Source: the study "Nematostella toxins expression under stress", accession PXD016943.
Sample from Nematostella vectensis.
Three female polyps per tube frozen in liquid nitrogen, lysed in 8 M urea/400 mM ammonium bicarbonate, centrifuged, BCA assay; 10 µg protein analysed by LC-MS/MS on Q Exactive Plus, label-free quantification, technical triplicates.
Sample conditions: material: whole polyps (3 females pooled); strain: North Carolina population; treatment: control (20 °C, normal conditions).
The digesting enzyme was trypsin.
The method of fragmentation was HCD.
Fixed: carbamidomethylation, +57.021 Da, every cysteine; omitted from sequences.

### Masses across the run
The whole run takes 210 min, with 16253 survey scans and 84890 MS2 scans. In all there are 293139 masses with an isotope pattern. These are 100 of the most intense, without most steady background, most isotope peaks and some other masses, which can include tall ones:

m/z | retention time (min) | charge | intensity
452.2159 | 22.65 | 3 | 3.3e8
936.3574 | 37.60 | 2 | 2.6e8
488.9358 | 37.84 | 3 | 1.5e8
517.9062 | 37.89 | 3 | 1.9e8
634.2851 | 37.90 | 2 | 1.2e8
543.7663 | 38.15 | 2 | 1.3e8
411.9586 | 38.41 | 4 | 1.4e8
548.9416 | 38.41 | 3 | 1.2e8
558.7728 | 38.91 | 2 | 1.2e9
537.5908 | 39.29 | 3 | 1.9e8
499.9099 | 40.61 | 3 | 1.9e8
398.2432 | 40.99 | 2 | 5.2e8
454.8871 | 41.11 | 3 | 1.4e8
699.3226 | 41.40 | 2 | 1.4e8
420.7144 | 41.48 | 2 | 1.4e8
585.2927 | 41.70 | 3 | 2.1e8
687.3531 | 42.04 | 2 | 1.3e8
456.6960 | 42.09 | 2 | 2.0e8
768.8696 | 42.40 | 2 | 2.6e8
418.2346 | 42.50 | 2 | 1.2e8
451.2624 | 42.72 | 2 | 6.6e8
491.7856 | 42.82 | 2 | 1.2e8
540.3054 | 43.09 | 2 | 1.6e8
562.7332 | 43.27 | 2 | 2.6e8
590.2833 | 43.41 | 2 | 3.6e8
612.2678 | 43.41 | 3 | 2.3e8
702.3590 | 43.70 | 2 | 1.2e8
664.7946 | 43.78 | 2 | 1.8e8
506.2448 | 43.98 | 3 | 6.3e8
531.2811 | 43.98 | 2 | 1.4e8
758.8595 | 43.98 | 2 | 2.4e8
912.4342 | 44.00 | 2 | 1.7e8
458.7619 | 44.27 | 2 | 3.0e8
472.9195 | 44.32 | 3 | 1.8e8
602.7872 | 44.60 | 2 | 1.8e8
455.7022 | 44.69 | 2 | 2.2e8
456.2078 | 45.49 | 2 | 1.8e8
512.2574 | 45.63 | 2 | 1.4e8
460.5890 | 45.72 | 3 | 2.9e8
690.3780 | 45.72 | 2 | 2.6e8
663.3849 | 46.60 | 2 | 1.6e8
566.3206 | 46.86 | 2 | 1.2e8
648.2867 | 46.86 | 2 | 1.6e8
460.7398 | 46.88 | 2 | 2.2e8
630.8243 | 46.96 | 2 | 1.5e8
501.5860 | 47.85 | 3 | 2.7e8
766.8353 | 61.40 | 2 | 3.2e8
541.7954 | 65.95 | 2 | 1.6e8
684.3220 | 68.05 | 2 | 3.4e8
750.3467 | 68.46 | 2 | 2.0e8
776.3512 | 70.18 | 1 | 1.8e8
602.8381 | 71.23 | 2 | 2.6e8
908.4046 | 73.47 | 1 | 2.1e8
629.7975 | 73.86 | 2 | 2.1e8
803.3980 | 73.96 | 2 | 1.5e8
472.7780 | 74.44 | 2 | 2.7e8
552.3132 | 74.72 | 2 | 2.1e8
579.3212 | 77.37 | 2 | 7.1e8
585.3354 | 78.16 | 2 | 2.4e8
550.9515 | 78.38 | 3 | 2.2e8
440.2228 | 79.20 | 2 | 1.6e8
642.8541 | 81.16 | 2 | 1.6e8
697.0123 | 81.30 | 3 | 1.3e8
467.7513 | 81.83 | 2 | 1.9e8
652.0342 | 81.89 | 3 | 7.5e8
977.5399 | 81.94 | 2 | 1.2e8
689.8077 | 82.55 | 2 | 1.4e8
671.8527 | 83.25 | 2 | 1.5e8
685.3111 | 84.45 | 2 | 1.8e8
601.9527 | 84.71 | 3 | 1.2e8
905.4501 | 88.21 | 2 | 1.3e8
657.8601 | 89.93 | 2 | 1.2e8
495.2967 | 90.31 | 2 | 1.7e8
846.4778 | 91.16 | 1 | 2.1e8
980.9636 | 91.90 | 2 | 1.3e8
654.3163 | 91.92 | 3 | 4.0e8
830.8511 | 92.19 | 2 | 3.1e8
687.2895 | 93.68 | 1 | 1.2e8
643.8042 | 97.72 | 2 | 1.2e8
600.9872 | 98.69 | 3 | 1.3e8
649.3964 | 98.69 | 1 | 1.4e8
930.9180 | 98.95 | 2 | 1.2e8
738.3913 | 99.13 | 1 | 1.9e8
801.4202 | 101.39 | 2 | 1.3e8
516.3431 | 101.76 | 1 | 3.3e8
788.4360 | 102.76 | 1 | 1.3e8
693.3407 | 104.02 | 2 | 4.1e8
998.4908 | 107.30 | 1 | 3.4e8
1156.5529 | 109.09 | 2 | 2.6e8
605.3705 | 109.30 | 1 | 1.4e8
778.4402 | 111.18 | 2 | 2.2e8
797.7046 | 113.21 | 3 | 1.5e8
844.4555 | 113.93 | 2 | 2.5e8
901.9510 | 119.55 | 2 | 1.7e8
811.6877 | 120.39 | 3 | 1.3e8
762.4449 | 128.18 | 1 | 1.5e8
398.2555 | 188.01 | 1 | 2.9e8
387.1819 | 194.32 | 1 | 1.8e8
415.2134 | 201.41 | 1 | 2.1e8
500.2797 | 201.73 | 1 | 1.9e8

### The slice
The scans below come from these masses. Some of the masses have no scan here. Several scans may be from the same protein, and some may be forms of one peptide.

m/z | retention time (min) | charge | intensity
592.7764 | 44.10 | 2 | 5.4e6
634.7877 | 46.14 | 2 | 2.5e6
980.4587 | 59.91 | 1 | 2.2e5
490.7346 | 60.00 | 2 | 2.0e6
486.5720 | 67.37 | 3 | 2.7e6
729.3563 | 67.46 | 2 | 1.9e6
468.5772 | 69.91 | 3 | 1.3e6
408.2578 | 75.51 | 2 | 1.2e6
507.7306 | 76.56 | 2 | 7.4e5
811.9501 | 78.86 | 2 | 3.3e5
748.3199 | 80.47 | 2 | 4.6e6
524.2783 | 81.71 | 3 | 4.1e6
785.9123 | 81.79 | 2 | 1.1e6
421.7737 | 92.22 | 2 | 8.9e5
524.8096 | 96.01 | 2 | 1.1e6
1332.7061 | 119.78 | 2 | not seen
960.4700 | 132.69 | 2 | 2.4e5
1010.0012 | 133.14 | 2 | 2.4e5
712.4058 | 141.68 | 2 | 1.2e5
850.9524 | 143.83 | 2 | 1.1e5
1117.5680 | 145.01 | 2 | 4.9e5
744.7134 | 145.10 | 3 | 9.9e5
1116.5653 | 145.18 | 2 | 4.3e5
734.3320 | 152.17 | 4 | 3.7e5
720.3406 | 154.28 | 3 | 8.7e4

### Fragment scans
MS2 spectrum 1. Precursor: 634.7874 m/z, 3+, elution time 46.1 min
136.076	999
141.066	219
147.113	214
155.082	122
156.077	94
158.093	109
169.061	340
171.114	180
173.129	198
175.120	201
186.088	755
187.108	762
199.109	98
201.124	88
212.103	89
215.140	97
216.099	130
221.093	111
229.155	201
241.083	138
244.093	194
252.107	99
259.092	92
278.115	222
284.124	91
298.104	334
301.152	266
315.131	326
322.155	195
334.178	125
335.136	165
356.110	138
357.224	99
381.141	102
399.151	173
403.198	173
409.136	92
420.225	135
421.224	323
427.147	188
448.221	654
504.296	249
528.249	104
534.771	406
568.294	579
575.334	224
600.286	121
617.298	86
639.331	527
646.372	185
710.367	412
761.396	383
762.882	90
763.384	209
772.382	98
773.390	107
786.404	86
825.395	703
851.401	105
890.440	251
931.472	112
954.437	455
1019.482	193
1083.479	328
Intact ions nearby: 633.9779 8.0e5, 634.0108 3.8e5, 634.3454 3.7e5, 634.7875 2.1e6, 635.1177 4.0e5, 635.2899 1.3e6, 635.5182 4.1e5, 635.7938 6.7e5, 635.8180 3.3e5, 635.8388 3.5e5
Interpreted peaks: -
Call: unassigned

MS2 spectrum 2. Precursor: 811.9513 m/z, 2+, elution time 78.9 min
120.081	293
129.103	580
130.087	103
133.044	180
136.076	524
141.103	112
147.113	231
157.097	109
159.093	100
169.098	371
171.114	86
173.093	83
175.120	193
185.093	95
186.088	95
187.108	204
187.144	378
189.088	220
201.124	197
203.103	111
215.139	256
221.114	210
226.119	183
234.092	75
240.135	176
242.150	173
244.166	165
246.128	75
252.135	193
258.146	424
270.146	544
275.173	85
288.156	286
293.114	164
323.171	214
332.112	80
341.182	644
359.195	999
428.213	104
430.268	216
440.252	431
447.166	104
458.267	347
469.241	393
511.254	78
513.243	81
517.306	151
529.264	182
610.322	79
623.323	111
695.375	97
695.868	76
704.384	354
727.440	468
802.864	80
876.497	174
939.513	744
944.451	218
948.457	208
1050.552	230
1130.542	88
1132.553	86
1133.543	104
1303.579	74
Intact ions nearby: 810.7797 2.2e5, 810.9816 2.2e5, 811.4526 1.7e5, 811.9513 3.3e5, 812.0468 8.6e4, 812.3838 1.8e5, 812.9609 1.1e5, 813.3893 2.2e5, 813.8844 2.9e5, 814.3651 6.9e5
Interpreted peaks: 147.113 (y1 +K) | 275.173 (y2 +Q) | 517.306 (y4 +EI) | 727.440 (y6 +PI) | 939.513 (y8 +PD) | 704.384 (y13++) | 215.139 (b2 +TL) | 129.103 (y1-H2O) | 130.087 (y1-NH3) | 258.146 (y2-NH3) | 1050.552 (y9-NH3) | 695.375 (y13-H2O++) | 695.868 (y13-NH3++) | 187.144 (a2) | 252.135 (internal PAT-H2O) | 270.146 (internal PAT) | 341.182 (internal PATA) | 469.241 (internal PATAQ)
Call: TLPATAQPDPIEIQK isolated at M+1
Match confidence: 90%

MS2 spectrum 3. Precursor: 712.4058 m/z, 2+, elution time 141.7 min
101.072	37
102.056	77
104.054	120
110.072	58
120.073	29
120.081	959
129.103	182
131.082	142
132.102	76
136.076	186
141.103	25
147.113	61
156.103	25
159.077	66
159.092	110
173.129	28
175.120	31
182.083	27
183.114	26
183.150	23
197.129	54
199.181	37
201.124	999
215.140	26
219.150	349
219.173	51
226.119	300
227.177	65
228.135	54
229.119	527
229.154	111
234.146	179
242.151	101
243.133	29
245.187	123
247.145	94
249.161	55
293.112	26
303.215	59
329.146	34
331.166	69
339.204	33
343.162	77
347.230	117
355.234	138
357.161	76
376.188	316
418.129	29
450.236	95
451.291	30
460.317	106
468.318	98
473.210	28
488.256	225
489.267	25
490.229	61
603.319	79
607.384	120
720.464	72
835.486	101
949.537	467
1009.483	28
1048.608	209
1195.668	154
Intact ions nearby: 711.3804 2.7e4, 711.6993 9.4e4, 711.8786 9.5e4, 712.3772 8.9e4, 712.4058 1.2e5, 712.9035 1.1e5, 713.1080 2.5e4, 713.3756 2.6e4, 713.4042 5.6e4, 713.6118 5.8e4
Interpreted peaks: 147.113 (y1 +K) | 234.146 (y2 +S) | 347.230 (y3 +L) | 460.317 (y4 +L) | 607.384 (y5 +F) | 720.464 (y6 +I) | 835.486 (y7 +D) | 949.537 (y8 +N) | 1048.608 (y9 +V) | 1195.668 (y10 +F) | 229.119 (b2 +DI) | 376.188 (b3 +F) | 129.103 (y1-H2O) | 201.124 (a2) | 199.181 (internal LL-CO) | 219.150 (internal FV-CO) | 227.177 (internal LL) | 247.145 (internal FV) | 329.146 (internal VND) | 343.162 (internal NDI) | 490.229 (internal NDIF) | 120.081 (F immonium)
Call: DIFVNDIFLLSK
Match confidence: 90%

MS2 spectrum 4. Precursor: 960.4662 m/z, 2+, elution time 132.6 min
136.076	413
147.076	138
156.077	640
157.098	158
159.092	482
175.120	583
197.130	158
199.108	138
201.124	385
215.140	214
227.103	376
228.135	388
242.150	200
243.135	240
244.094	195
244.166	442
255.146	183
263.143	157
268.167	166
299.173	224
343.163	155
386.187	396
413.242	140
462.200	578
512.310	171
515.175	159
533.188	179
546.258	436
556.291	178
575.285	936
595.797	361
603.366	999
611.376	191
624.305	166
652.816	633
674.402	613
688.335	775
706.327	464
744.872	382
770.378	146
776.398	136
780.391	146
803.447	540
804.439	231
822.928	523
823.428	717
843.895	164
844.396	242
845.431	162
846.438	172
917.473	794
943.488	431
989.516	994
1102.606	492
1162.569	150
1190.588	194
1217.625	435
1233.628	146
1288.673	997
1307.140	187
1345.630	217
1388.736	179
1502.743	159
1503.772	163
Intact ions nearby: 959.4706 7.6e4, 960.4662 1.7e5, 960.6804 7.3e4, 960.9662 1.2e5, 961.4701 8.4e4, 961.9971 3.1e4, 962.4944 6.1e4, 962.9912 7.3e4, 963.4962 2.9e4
Interpreted peaks: 175.120 (y1 +R) | 603.366 (y5) | 674.402 (y6 +A) | 803.447 (y7 +E) | 989.516 (y8 +W) | 1102.606 (y9 +L) | 1217.625 (y10 +D) | 1288.673 (y11 +A) | 1502.743 (y13 +DV) | 533.188 (b6) | 515.175 (b6-H2O) | 159.092 (W immonium)
Call: SGSGEDVADLWEAPFAIR
Match confidence: 99%

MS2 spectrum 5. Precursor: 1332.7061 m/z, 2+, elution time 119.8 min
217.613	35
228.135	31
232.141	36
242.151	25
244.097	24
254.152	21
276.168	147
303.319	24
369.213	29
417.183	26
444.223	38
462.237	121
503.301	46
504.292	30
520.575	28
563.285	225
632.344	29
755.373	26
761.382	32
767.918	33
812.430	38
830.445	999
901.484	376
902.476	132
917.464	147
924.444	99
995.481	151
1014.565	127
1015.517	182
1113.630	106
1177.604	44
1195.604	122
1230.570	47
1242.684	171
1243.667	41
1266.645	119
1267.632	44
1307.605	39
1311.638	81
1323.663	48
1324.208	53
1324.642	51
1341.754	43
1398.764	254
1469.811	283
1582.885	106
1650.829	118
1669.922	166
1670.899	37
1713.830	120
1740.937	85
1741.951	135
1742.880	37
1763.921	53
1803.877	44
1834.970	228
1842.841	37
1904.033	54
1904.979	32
Interpreted peaks: 462.237 (y3 +WEK) | 563.285 (y4 +T) | 830.445 (y7 +PGI) | 901.484 (y8 +A) | 1014.565 (y9 +L) | 1113.630 (y10 +V) | 1242.684 (y11 +E) | 1341.754 (y12 +V) | 1398.764 (y13 +G) | 1469.811 (y14 +A) | 1582.885 (y15 +I) | 1669.922 (y16 +S) | 1740.937 (y17 +A) | 1904.033 (y18 +Y) | 503.301 (b4) | 632.344 (b5 +E) | 761.382 (b6 +E) | 924.444 (b7 +Y) | 995.481 (b8 +A) | 1195.604 (b10 +SI) | 1266.645 (b11 +A) | 1323.663 (b12 +G) | 1650.829 (b15 +VEV) | 1763.921 (b16 +L) | 1834.970 (b17 +A) | 444.223 (y3-H2O) | 812.430 (y7-H2O) | 1267.632 (y23-NH3++) | 1177.604 (b10-H2O) | 1324.208 (prec-NH3++) | 228.135 (internal AGV) | 242.151 (internal IAG) | 369.213 (internal PGIT) | 1741.951 (y17 iso1)
Call: IFKNEEYASIAGVEVLAPGITWEK
Match confidence: 99%

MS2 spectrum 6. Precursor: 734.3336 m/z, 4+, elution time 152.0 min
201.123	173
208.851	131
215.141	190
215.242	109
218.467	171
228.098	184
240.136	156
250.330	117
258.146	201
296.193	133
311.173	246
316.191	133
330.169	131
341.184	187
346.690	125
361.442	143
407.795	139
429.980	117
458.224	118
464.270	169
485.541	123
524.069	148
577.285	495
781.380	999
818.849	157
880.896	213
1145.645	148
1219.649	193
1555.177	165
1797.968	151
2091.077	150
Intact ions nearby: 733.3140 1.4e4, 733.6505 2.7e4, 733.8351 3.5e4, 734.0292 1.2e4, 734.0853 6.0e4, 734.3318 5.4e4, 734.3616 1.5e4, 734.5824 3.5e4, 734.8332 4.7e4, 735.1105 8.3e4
Interpreted peaks: -
Call: not identified

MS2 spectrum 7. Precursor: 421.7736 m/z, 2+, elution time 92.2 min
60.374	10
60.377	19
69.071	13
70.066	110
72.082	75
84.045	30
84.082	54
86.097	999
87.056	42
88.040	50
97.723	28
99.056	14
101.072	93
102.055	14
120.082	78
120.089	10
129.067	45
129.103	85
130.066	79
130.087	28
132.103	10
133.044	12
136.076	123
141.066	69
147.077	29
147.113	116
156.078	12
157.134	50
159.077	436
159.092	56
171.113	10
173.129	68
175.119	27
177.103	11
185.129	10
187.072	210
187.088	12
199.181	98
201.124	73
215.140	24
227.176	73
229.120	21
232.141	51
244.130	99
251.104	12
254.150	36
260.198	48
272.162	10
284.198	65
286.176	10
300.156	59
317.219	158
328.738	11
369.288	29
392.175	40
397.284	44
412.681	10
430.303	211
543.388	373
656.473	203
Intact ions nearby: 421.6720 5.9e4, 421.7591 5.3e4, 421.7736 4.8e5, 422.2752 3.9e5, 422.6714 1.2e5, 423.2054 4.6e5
Interpreted peaks: 147.113 (y1 +K) | 260.198 (y2 +L) | 317.219 (y3 +G) | 430.303 (y4 +L) | 543.388 (y5 +I) | 656.473 (y6 +I) | 328.738 (y6++) | 187.072 (b2 +DA) | 300.156 (b3 +I) | 129.103 (y1-H2O) | 130.087 (y1-NH3) | 88.040 (a1) | 159.077 (a2) | 272.162 (a3) | 157.134 (internal AI-CO) | 171.113 (internal LG) | 185.129 (internal AI) | 199.181 (internal II-CO) | 227.176 (internal II) | 284.198 (internal ILG) | 397.284 (internal IILG) | 84.082 (K-NH3 immonium) | 86.097 (L/I immonium)
Call: DAIILGLK
Match confidence: 99%

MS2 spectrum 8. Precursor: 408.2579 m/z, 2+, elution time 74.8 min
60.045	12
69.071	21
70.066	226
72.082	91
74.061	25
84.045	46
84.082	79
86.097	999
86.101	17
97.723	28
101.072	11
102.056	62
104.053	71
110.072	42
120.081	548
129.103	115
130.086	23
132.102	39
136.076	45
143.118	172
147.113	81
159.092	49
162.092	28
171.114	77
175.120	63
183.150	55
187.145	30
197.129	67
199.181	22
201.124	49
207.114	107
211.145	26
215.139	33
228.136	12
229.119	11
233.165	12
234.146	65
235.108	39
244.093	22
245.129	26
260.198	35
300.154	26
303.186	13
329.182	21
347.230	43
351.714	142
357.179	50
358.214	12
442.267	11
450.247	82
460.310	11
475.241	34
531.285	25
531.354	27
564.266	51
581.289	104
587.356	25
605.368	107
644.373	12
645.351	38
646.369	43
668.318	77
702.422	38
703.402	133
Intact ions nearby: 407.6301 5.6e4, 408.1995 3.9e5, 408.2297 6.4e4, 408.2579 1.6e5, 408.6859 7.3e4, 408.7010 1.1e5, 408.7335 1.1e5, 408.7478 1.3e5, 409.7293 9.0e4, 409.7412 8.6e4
Interpreted peaks: 147.113 (y1 +K) | 605.368 (y5) | 303.186 (y5++) | 702.422 (y6 +P) | 351.714 (y6++) | 211.145 (b2 +IP) | 129.103 (y1-H2O) | 130.086 (y1-NH3) | 587.356 (y5-H2O) | 183.150 (a2) | 187.145 (internal LT-CO) | 197.129 (internal LT-H2O) | 215.139 (internal LT) | 245.129 (internal PF) | 358.214 (internal PFL) | 70.066 (P immonium) | 74.061 (T immonium) | 84.082 (K-NH3 immonium) | 86.097 (L/I immonium) | 120.081 (F immonium)
Call: IPPFLTK
Match confidence: 45%

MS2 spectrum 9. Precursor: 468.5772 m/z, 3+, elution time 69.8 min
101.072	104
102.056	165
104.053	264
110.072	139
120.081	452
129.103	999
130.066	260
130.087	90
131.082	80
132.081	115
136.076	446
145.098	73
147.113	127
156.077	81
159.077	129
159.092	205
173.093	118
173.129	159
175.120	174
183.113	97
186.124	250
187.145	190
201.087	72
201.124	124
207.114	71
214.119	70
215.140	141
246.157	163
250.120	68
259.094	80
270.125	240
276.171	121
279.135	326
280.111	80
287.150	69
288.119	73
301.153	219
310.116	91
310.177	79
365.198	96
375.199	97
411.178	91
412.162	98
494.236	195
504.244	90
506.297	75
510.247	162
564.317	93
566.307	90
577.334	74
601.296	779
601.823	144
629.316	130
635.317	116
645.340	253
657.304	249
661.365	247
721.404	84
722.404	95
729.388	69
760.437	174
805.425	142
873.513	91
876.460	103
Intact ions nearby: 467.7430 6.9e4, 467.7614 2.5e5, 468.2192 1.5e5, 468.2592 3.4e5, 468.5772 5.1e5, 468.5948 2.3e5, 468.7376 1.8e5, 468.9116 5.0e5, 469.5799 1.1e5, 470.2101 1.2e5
Interpreted peaks: 175.120 (y1 +R) | 246.157 (y2 +A) | 375.199 (y3 +E) | 504.244 (y4 +E) | 601.296 (y5 +P) | 301.153 (y5++) | 729.388 (y6 +K) | 365.198 (y6++) | 876.460 (y7 +F) | 629.316 (y10-H2O++) | 411.178 (b3-H2O) | 412.162 (b3-NH3) | 510.247 (b4-H2O) | 657.304 (b5-H2O) | 101.072 (a1) | 287.150 (a2) | 102.056 (E immonium) | 120.081 (F immonium) | 159.092 (W immonium)
Call: QWNVFKPEEAR
Match confidence: 99%

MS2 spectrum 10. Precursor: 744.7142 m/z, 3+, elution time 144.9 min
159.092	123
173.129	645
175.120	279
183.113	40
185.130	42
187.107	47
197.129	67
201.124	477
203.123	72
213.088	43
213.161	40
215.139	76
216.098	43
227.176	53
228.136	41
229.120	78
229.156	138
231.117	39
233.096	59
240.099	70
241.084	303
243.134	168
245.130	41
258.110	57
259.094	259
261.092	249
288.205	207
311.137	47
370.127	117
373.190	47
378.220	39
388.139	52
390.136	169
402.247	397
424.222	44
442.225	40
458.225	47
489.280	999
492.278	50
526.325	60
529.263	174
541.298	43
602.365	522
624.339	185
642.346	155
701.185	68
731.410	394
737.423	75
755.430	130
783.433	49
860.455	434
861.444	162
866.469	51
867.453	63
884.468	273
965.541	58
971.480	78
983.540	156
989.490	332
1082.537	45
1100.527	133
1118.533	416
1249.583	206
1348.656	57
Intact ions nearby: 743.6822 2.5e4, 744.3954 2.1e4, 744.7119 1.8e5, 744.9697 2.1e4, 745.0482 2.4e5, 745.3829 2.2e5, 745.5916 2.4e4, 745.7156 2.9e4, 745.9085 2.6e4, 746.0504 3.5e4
Interpreted peaks: 175.120 (y1 +R) | 288.205 (y2 +L) | 402.247 (y3 +N) | 489.280 (y4 +S) | 602.365 (y5 +L) | 731.410 (y6 +E) | 860.455 (y7 +E) | 989.490 (y8 +E) | 1118.533 (y9 +E) | 1249.583 (y10 +M) | 1348.656 (y11 +V) | 201.124 (b2 +TV) | 458.225 (b4 +EQ) | 529.263 (b5 +A) | 642.346 (b6 +L) | 755.430 (b7 +L) | 884.468 (b8 +E) | 983.540 (b9 +V) | 971.480 (y8-H2O) | 1100.527 (y9-H2O) | 183.113 (b2-H2O) | 624.339 (b6-H2O) | 737.423 (b7-H2O) | 866.469 (b8-H2O) | 867.453 (b8-NH3) | 965.541 (b9-H2O) | 173.129 (a2) | 185.130 (internal AL) | 203.123 (internal VM-CO) | 215.139 (internal LE-CO) | 227.176 (internal LL) | 228.136 (internal NL) | 229.120 (internal VE) | 231.117 (internal VM) | 233.096 (internal ME-CO) | 240.099 (internal EQ-H2O) | 241.084 (internal EE-H2O) | 243.134 (internal LE) | 258.110 (internal EQ) | 259.094 (internal EE) | 261.092 (internal ME) | 370.127 (internal EEE-H2O) | 388.139 (internal EEE) | 390.136 (internal MEE)
Call: TVEQALLEVMEEEELSNLR
Match confidence: 99%

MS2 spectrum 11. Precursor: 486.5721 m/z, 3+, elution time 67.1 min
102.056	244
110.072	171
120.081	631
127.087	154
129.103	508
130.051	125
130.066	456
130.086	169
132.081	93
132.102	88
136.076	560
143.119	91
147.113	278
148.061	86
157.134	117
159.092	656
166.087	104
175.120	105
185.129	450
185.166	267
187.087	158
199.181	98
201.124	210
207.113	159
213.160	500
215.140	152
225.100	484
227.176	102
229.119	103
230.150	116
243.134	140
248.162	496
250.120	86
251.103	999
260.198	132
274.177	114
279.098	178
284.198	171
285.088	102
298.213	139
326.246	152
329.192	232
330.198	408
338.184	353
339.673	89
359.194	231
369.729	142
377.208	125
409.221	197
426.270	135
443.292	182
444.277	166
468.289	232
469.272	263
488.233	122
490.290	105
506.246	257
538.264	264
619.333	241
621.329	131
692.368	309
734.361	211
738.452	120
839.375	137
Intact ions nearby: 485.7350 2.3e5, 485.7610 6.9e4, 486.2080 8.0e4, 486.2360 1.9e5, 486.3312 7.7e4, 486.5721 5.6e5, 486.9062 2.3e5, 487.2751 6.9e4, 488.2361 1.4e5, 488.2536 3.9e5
Interpreted peaks: 147.113 (y1 +K) | 248.162 (y2 +T) | 377.208 (y3 +E) | 506.246 (y4 +E) | 619.333 (y5 +L) | 734.361 (y6 +D) | 225.100 (b2 +SH) | 338.184 (b3 +I) | 409.221 (b4 +A) | 538.264 (b5 +E) | 839.375 (b7 +WD) | 129.103 (y1-H2O) | 130.086 (y1-NH3) | 230.150 (y2-H2O) | 359.194 (y3-H2O) | 488.233 (y4-H2O) | 102.056 (E immonium) | 110.072 (H immonium) | 159.092 (W immonium)
Call: SHIAEWDLEETK
Match confidence: 99%

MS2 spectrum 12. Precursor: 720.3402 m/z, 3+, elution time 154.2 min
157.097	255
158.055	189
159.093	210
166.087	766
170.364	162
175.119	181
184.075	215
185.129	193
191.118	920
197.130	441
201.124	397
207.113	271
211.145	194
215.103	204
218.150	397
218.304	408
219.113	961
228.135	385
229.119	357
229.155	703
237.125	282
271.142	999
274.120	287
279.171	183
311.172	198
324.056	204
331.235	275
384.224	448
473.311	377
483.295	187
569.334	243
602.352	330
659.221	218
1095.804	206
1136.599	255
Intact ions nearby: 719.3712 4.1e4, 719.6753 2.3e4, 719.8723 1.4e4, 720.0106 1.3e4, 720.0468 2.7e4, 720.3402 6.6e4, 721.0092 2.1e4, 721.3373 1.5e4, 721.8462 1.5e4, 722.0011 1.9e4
Interpreted peaks: -
Call: no reliable match

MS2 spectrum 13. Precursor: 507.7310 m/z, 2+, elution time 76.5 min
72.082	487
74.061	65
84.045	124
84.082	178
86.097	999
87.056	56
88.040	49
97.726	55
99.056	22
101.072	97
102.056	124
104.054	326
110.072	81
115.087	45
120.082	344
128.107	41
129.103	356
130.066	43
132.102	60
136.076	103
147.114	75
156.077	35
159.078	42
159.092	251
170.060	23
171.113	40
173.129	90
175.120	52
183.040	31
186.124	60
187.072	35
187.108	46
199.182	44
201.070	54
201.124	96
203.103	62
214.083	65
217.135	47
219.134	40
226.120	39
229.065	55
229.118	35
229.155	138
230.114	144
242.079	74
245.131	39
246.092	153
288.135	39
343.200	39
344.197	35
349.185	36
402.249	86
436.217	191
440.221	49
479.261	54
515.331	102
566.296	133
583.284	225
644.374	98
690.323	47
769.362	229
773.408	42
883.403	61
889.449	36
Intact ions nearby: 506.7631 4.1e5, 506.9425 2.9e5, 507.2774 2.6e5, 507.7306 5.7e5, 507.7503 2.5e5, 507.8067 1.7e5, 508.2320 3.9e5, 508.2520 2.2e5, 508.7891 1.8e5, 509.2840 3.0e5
Interpreted peaks: 175.120 (y1 +R) | 349.185 (y3 +SS) | 436.217 (y4 +S) | 583.284 (y5 +F) | 769.362 (y6 +W) | 883.403 (y7 +N) | 246.092 (b2 +MN) | 229.065 (b2-NH3) | 87.056 (N immonium) | 104.054 (M immonium) | 120.082 (F immonium) | 159.092 (W immonium)
Call: MNWFSSSR
Match confidence: 99%

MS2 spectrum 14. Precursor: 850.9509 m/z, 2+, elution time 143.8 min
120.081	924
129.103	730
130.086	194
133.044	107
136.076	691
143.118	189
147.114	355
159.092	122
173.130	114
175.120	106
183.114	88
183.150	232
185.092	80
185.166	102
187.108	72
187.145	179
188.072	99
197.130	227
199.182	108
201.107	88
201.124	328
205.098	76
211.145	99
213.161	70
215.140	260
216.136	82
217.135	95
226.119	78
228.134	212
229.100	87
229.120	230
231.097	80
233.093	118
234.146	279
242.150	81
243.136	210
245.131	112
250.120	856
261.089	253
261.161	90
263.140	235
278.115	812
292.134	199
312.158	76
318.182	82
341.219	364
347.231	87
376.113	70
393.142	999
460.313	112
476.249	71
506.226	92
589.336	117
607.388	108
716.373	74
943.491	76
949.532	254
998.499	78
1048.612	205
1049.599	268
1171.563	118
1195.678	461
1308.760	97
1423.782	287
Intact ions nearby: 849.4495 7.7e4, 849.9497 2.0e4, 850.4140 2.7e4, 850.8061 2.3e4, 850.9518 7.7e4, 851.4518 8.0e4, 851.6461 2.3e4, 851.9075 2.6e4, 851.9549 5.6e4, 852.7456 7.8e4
Compared with scan 3, the neutral mass is about 277.09 Da heavier. Recurring here: scan 3's y1, y2, y3, y4, y5, y8, y9 and y10.
Interpreted peaks: 147.114 (y1 +K) | 234.146 (y2 +S) | 347.231 (y3 +L) | 460.313 (y4 +L) | 607.388 (y5 +F) | 949.532 (y8 +NDI) | 1048.612 (y9 +V) | 1195.678 (y10 +F) | 1308.760 (y11 +I) | 1423.782 (y12 +D) | 278.115 (b2 +NY) | 393.142 (b3 +D) | 506.226 (b4 +I) | 129.103 (y1-H2O) | 130.086 (y1-NH3) | 216.136 (y2-H2O) | 589.336 (y10-H2O++) | 261.089 (b2-NH3) | 376.113 (b3-NH3) | 250.120 (a2) | 173.130 (internal LS-CO) | 183.114 (internal LS-H2O) | 201.124 (internal LS) | 229.120 (internal DI) | 261.161 (internal IF) | 120.081 (F immonium) | 136.076 (Y immonium)
Call: NYDIFVNDIFLLSK
Match confidence: 99%

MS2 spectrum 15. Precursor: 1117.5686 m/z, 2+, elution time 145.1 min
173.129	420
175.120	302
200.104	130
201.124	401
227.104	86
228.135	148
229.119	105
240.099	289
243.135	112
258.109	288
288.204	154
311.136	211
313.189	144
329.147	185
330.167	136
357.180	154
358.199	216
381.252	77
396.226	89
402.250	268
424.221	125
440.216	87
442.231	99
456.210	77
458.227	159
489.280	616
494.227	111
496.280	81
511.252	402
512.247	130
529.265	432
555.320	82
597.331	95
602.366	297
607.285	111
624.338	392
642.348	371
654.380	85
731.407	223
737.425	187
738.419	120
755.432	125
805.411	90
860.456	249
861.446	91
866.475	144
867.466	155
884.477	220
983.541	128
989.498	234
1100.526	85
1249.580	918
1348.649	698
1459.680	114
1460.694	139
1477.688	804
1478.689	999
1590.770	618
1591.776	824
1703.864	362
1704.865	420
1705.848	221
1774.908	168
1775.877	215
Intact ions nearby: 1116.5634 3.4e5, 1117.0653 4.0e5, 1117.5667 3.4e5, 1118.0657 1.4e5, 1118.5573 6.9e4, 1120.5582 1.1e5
Interpreted peaks: 175.120 (y1 +R) | 288.204 (y2 +L) | 402.250 (y3 +N) | 489.280 (y4 +S) | 602.366 (y5 +L) | 731.407 (y6 +E) | 860.456 (y7 +E) | 989.498 (y8 +E) | 1249.580 (y10 +ME) | 1348.649 (y11 +V) | 1477.688 (y12 +E) | 1590.770 (y13 +L) | 1703.864 (y14 +L) | 1774.908 (y15 +A) | 201.124 (b2 +TV) | 330.167 (b3 +E) | 458.227 (b4 +Q) | 529.265 (b5 +A) | 642.348 (b6 +L) | 755.432 (b7 +L) | 884.477 (b8 +E) | 983.541 (b9 +V) | 1100.526 (y9-H2O) | 1459.680 (y12-H2O) | 440.216 (b4-H2O) | 511.252 (b5-H2O) | 624.338 (b6-H2O) | 737.425 (b7-H2O) | 866.475 (b8-H2O) | 173.129 (a2) | 200.104 (internal QA) | 228.135 (internal NL) | 229.119 (internal VE) | 240.099 (internal EQ-H2O) | 243.135 (internal LE) | 258.109 (internal EQ) | 311.136 (internal EQA-H2O) | 313.189 (internal QAL) | 329.147 (internal EQA) | 357.180 (internal VEQ) | 442.231 (internal EQAL) | 1460.694 (y12-H2O iso1) | 1478.689 (y12 iso1) | 1591.776 (y13 iso1) | 1704.865 (y14 iso1)
Call: TVEQALLEVMEEEELSNLR isolated at M+2
Match confidence: 99%

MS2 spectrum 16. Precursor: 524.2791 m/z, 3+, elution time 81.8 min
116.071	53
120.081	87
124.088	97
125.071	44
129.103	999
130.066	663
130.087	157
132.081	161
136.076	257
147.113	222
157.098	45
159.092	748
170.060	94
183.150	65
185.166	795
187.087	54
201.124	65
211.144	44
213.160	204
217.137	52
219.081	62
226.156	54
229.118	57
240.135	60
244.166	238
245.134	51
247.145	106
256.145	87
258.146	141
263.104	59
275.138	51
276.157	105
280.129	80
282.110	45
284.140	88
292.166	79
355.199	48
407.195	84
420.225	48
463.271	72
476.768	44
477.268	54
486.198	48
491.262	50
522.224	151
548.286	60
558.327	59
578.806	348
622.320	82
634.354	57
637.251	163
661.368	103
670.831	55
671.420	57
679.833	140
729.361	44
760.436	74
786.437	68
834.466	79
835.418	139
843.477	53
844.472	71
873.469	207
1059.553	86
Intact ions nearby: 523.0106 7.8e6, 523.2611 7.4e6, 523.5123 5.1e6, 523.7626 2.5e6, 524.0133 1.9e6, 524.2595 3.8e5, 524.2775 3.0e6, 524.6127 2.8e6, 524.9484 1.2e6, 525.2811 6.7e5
Interpreted peaks: 147.113 (y1 +K) | 244.166 (y2 +P) | 558.327 (y5 +GKE) | 786.437 (y7 +DL) | 873.469 (y8 +S) | 1059.553 (y9 +W) | 578.806 (y10++ +P) | 622.320 (y11++ +S) | 679.833 (y12++ +D) | 213.160 (b2 +LV) | 129.103 (y1-H2O) | 130.087 (y1-NH3) | 226.156 (y2-H2O) | 355.199 (y3-H2O) | 670.831 (y12-H2O++) | 185.166 (a2) | 201.124 (internal DL-CO) | 229.118 (internal DL) | 240.135 (internal KE-H2O) | 256.145 (internal PW-CO) | 258.146 (internal KE) | 284.140 (internal PW) | 486.198 (internal DSPW) | 159.092 (W immonium)
Call: LVDSPWSDLGKEPK
Match confidence: 99%

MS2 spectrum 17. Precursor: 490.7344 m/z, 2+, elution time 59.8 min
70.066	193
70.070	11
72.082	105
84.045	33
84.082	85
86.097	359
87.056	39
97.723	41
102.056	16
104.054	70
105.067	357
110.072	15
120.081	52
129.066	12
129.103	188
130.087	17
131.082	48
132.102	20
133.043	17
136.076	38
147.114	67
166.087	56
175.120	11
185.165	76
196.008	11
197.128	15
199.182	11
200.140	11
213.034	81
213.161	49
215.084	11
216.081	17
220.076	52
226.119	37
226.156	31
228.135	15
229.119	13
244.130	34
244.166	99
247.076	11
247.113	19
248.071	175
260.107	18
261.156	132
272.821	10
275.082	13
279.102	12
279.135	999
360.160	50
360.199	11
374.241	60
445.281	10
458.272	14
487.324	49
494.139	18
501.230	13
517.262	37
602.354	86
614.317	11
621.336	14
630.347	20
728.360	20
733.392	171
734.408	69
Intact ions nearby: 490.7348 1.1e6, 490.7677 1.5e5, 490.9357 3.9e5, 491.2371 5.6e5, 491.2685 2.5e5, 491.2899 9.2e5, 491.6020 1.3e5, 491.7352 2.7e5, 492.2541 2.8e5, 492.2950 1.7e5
Interpreted peaks: 147.114 (y1 +K) | 261.156 (y2 +N) | 374.241 (y3 +L) | 487.324 (y4 +I) | 244.166 (y4++) | 602.354 (y5 +D) | 733.392 (y6 +M) | 248.071 (b2 +SC) | 494.139 (b4 +MD) | 129.103 (y1-H2O) | 130.087 (y1-NH3) | 244.130 (y2-NH3) | 220.076 (a2) | 360.160 (internal MDI) | 84.082 (K-NH3 immonium) | 86.097 (L/I immonium) | 87.056 (N immonium) | 104.054 (M immonium) | 133.043 (C(cam) immonium)
Call: SCMDILNK
Match confidence: 99%

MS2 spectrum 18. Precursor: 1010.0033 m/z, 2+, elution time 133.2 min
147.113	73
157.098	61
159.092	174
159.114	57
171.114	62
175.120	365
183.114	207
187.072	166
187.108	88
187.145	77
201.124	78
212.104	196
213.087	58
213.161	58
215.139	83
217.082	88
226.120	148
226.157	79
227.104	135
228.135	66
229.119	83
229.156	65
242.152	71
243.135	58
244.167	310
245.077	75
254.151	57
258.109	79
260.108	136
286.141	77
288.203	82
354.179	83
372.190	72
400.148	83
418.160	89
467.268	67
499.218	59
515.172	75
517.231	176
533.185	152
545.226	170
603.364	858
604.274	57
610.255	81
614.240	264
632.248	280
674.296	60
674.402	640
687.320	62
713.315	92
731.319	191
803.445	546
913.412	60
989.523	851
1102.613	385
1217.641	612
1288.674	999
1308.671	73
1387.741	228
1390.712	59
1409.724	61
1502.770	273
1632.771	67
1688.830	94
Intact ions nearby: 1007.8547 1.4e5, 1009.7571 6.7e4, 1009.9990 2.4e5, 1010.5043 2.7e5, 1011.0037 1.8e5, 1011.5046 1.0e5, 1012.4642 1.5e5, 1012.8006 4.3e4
Compared with scan 4, the neutral mass is about 99.07 Da heavier. Recurring here: that scan's y5, y6, y7, y8, y9, y10, y11 and y13. Moved by the same mass: that scan's b6 to 632.248 (b7 here).
Interpreted peaks: 175.120 (y1 +R) | 288.203 (y2 +I) | 603.364 (y5 +PFA) | 674.402 (y6 +A) | 803.445 (y7 +E) | 989.523 (y8 +W) | 1102.613 (y9 +L) | 1217.641 (y10 +D) | 1288.674 (y11 +A) | 1387.741 (y12 +V) | 1502.770 (y13 +D) | 1688.830 (y15 +GE) | 187.108 (b2 +VS) | 517.231 (b6) | 632.248 (b7 +D) | 731.319 (b8 +V) | 226.120 (b3-H2O) | 499.218 (b6-H2O) | 614.240 (b7-H2O) | 713.315 (b8-H2O) | 159.114 (a2) | 171.114 (internal VA) | 187.072 (internal GE) | 201.124 (internal DL-CO) | 217.082 (internal ED-CO) | 229.119 (internal DL) | 245.077 (internal ED) | 286.141 (internal DVA) | 159.092 (W immonium)
Call: VSGSGEDVADLWEAPFAIR
Match confidence: 99%

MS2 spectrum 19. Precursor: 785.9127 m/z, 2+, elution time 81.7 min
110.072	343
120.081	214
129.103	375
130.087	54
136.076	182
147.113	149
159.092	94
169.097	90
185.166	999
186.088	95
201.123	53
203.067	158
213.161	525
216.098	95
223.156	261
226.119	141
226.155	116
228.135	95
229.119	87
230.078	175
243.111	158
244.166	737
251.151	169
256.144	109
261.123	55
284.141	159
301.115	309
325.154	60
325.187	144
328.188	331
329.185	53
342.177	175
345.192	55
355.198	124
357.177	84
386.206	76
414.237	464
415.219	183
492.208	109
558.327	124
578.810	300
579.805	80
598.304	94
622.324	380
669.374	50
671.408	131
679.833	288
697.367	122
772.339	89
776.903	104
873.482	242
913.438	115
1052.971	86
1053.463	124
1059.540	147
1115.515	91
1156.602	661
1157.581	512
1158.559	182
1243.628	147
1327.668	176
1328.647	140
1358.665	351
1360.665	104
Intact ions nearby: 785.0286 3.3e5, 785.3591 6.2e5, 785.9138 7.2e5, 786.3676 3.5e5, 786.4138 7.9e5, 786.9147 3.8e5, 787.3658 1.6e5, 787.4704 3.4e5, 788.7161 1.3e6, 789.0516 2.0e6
Same neutral mass as scan 16, in a different charge state and at about the same time. Recurring here: that scan's y1, y2, y5, y8, y9, y10++, y11++ and y12++.
Interpreted peaks: 147.113 (y1 +K) | 244.166 (y2 +P) | 558.327 (y5 +GKE) | 671.408 (y6 +L) | 873.482 (y8 +SD) | 1059.540 (y9 +W) | 1156.602 (y10 +P) | 578.810 (y10++) | 1243.628 (y11 +S) | 622.324 (y11++) | 1358.665 (y12 +D) | 679.833 (y12++) | 213.161 (b2 +LV) | 328.188 (b3 +D) | 415.219 (b4 +S) | 1327.668 (b12) | 129.103 (y1-H2O) | 130.087 (y1-NH3) | 226.155 (y2-H2O) | 355.198 (y3-H2O) | 185.166 (a2) | 776.903 (prec-H2O++) | 201.123 (internal DL-CO) | 203.067 (internal DS) | 229.119 (internal DL) | 256.144 (internal PW-CO) | 284.141 (internal PW) | 414.237 (internal DLGK) | 159.092 (W immonium)
Call: LVDSPWSDLGKEPK
Match confidence: 99%

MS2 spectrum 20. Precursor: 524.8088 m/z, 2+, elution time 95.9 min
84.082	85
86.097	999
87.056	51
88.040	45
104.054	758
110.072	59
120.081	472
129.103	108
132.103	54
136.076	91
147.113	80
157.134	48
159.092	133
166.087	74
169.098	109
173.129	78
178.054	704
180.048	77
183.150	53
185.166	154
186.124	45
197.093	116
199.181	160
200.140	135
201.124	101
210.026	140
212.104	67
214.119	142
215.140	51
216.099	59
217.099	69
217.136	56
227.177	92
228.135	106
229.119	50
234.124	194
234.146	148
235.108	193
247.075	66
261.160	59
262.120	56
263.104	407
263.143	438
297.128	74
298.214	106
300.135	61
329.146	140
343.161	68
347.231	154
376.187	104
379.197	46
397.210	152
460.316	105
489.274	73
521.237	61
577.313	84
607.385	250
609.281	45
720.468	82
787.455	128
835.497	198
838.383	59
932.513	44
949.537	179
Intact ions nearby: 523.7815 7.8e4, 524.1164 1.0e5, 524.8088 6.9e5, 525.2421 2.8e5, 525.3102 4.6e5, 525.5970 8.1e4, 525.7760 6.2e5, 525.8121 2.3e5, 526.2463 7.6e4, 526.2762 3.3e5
Compared with scan 3, the neutral mass is about 375.19 Da lighter. Recurring here: scan 3's y1, y2, y3, y4, y5, y6, y7 and y8.
Interpreted peaks: 147.113 (y1 +K) | 234.146 (y2 +S) | 347.231 (y3 +L) | 460.316 (y4 +L) | 607.385 (y5 +F) | 720.468 (y6 +I) | 835.497 (y7 +D) | 949.537 (y8 +N) | 214.119 (b2 +VN) | 329.146 (b3 +D) | 129.103 (y1-H2O) | 932.513 (y8-NH3) | 197.093 (b2-NH3) | 186.124 (a2) | 343.161 (internal NDI) | 376.187 (internal DIF) | 489.274 (internal DIFL) | 84.082 (K-NH3 immonium) | 86.097 (L/I immonium) | 87.056 (N immonium) | 88.040 (D immonium) | 120.081 (F immonium)
Call: VNDIFLLSK
Match confidence: 99%

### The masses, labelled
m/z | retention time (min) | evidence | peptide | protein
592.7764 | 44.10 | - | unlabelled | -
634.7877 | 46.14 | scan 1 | unlabelled | -
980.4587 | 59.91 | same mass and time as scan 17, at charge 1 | SCMDILNK | Uncharacterized protein (A7S2W7)
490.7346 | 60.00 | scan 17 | SCMDILNK | Uncharacterized protein (A7S2W7)
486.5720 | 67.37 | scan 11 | SHIAEWDLEETK | Uncharacterized protein (A7S2W7)
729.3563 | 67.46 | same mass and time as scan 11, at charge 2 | SHIAEWDLEETK | Uncharacterized protein (A7S2W7)
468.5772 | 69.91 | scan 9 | QWNVFKPEEAR | Uncharacterized protein (A7S2W7)
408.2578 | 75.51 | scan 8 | IPPFLTK (only a guess) | Uncharacterized protein (A7S2W7), if the peptide is right
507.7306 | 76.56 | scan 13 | MNWFSSSR | Uncharacterized protein (A7S2W7)
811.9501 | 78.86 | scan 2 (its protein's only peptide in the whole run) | TLPATAQPDPIEIQK isolated at M+1 | Radial spoke head protein 3 homolog (A7S5C1) (rests on one peptide)
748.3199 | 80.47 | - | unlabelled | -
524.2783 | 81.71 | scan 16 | LVDSPWSDLGKEPK | Uncharacterized protein (A7S2W7)
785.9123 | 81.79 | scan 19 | LVDSPWSDLGKEPK | Uncharacterized protein (A7S2W7)
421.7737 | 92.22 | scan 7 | DAIILGLK | Uncharacterized protein (A7S2W7)
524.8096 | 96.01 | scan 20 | VNDIFLLSK | Uncharacterized protein (A7S2W7)
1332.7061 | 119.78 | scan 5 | IFKNEEYASIAGVEVLAPGITWEK | a variant or close relative of Uncharacterized protein (A7S2W7)
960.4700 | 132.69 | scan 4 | SGSGEDVADLWEAPFAIR | Uncharacterized protein (A7S2W7)
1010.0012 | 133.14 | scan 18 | VSGSGEDVADLWEAPFAIR | Uncharacterized protein (A7S2W7)
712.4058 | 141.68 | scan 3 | DIFVNDIFLLSK | Uncharacterized protein (A7S2W7)
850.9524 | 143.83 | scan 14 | NYDIFVNDIFLLSK | Uncharacterized protein (A7S2W7)
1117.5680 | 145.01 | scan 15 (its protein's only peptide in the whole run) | TVEQALLEVMEEEELSNLR isolated at M+2 | Radial spoke head protein 3 homolog (A7S5C1) (rests on one peptide)
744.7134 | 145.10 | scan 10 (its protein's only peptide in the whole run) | TVEQALLEVMEEEELSNLR | Radial spoke head protein 3 homolog (A7S5C1) (rests on one peptide)
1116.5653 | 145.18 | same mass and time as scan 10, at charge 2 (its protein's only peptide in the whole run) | TVEQALLEVMEEEELSNLR | Radial spoke head protein 3 homolog (A7S5C1) (rests on one peptide)
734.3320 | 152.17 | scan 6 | unlabelled | -
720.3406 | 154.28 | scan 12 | unlabelled | -

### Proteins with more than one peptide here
- Scans 2, 10 and 15: 2 peptides of Radial spoke head protein 3 homolog (NEMVEDRAFT_v1g24516, A7S5C1). These scans cover residues 63-77 and 181-199 of its 313 residues.
- Scans 3, 4, 5, 7, 9, 11, 13, 14, 16, 17, 18, 19 and 20: 12 peptides of Uncharacterized protein (NEMVEDRAFT_v1g205949, A7S2W7) or of its close relatives. Scan 8 may belong here too.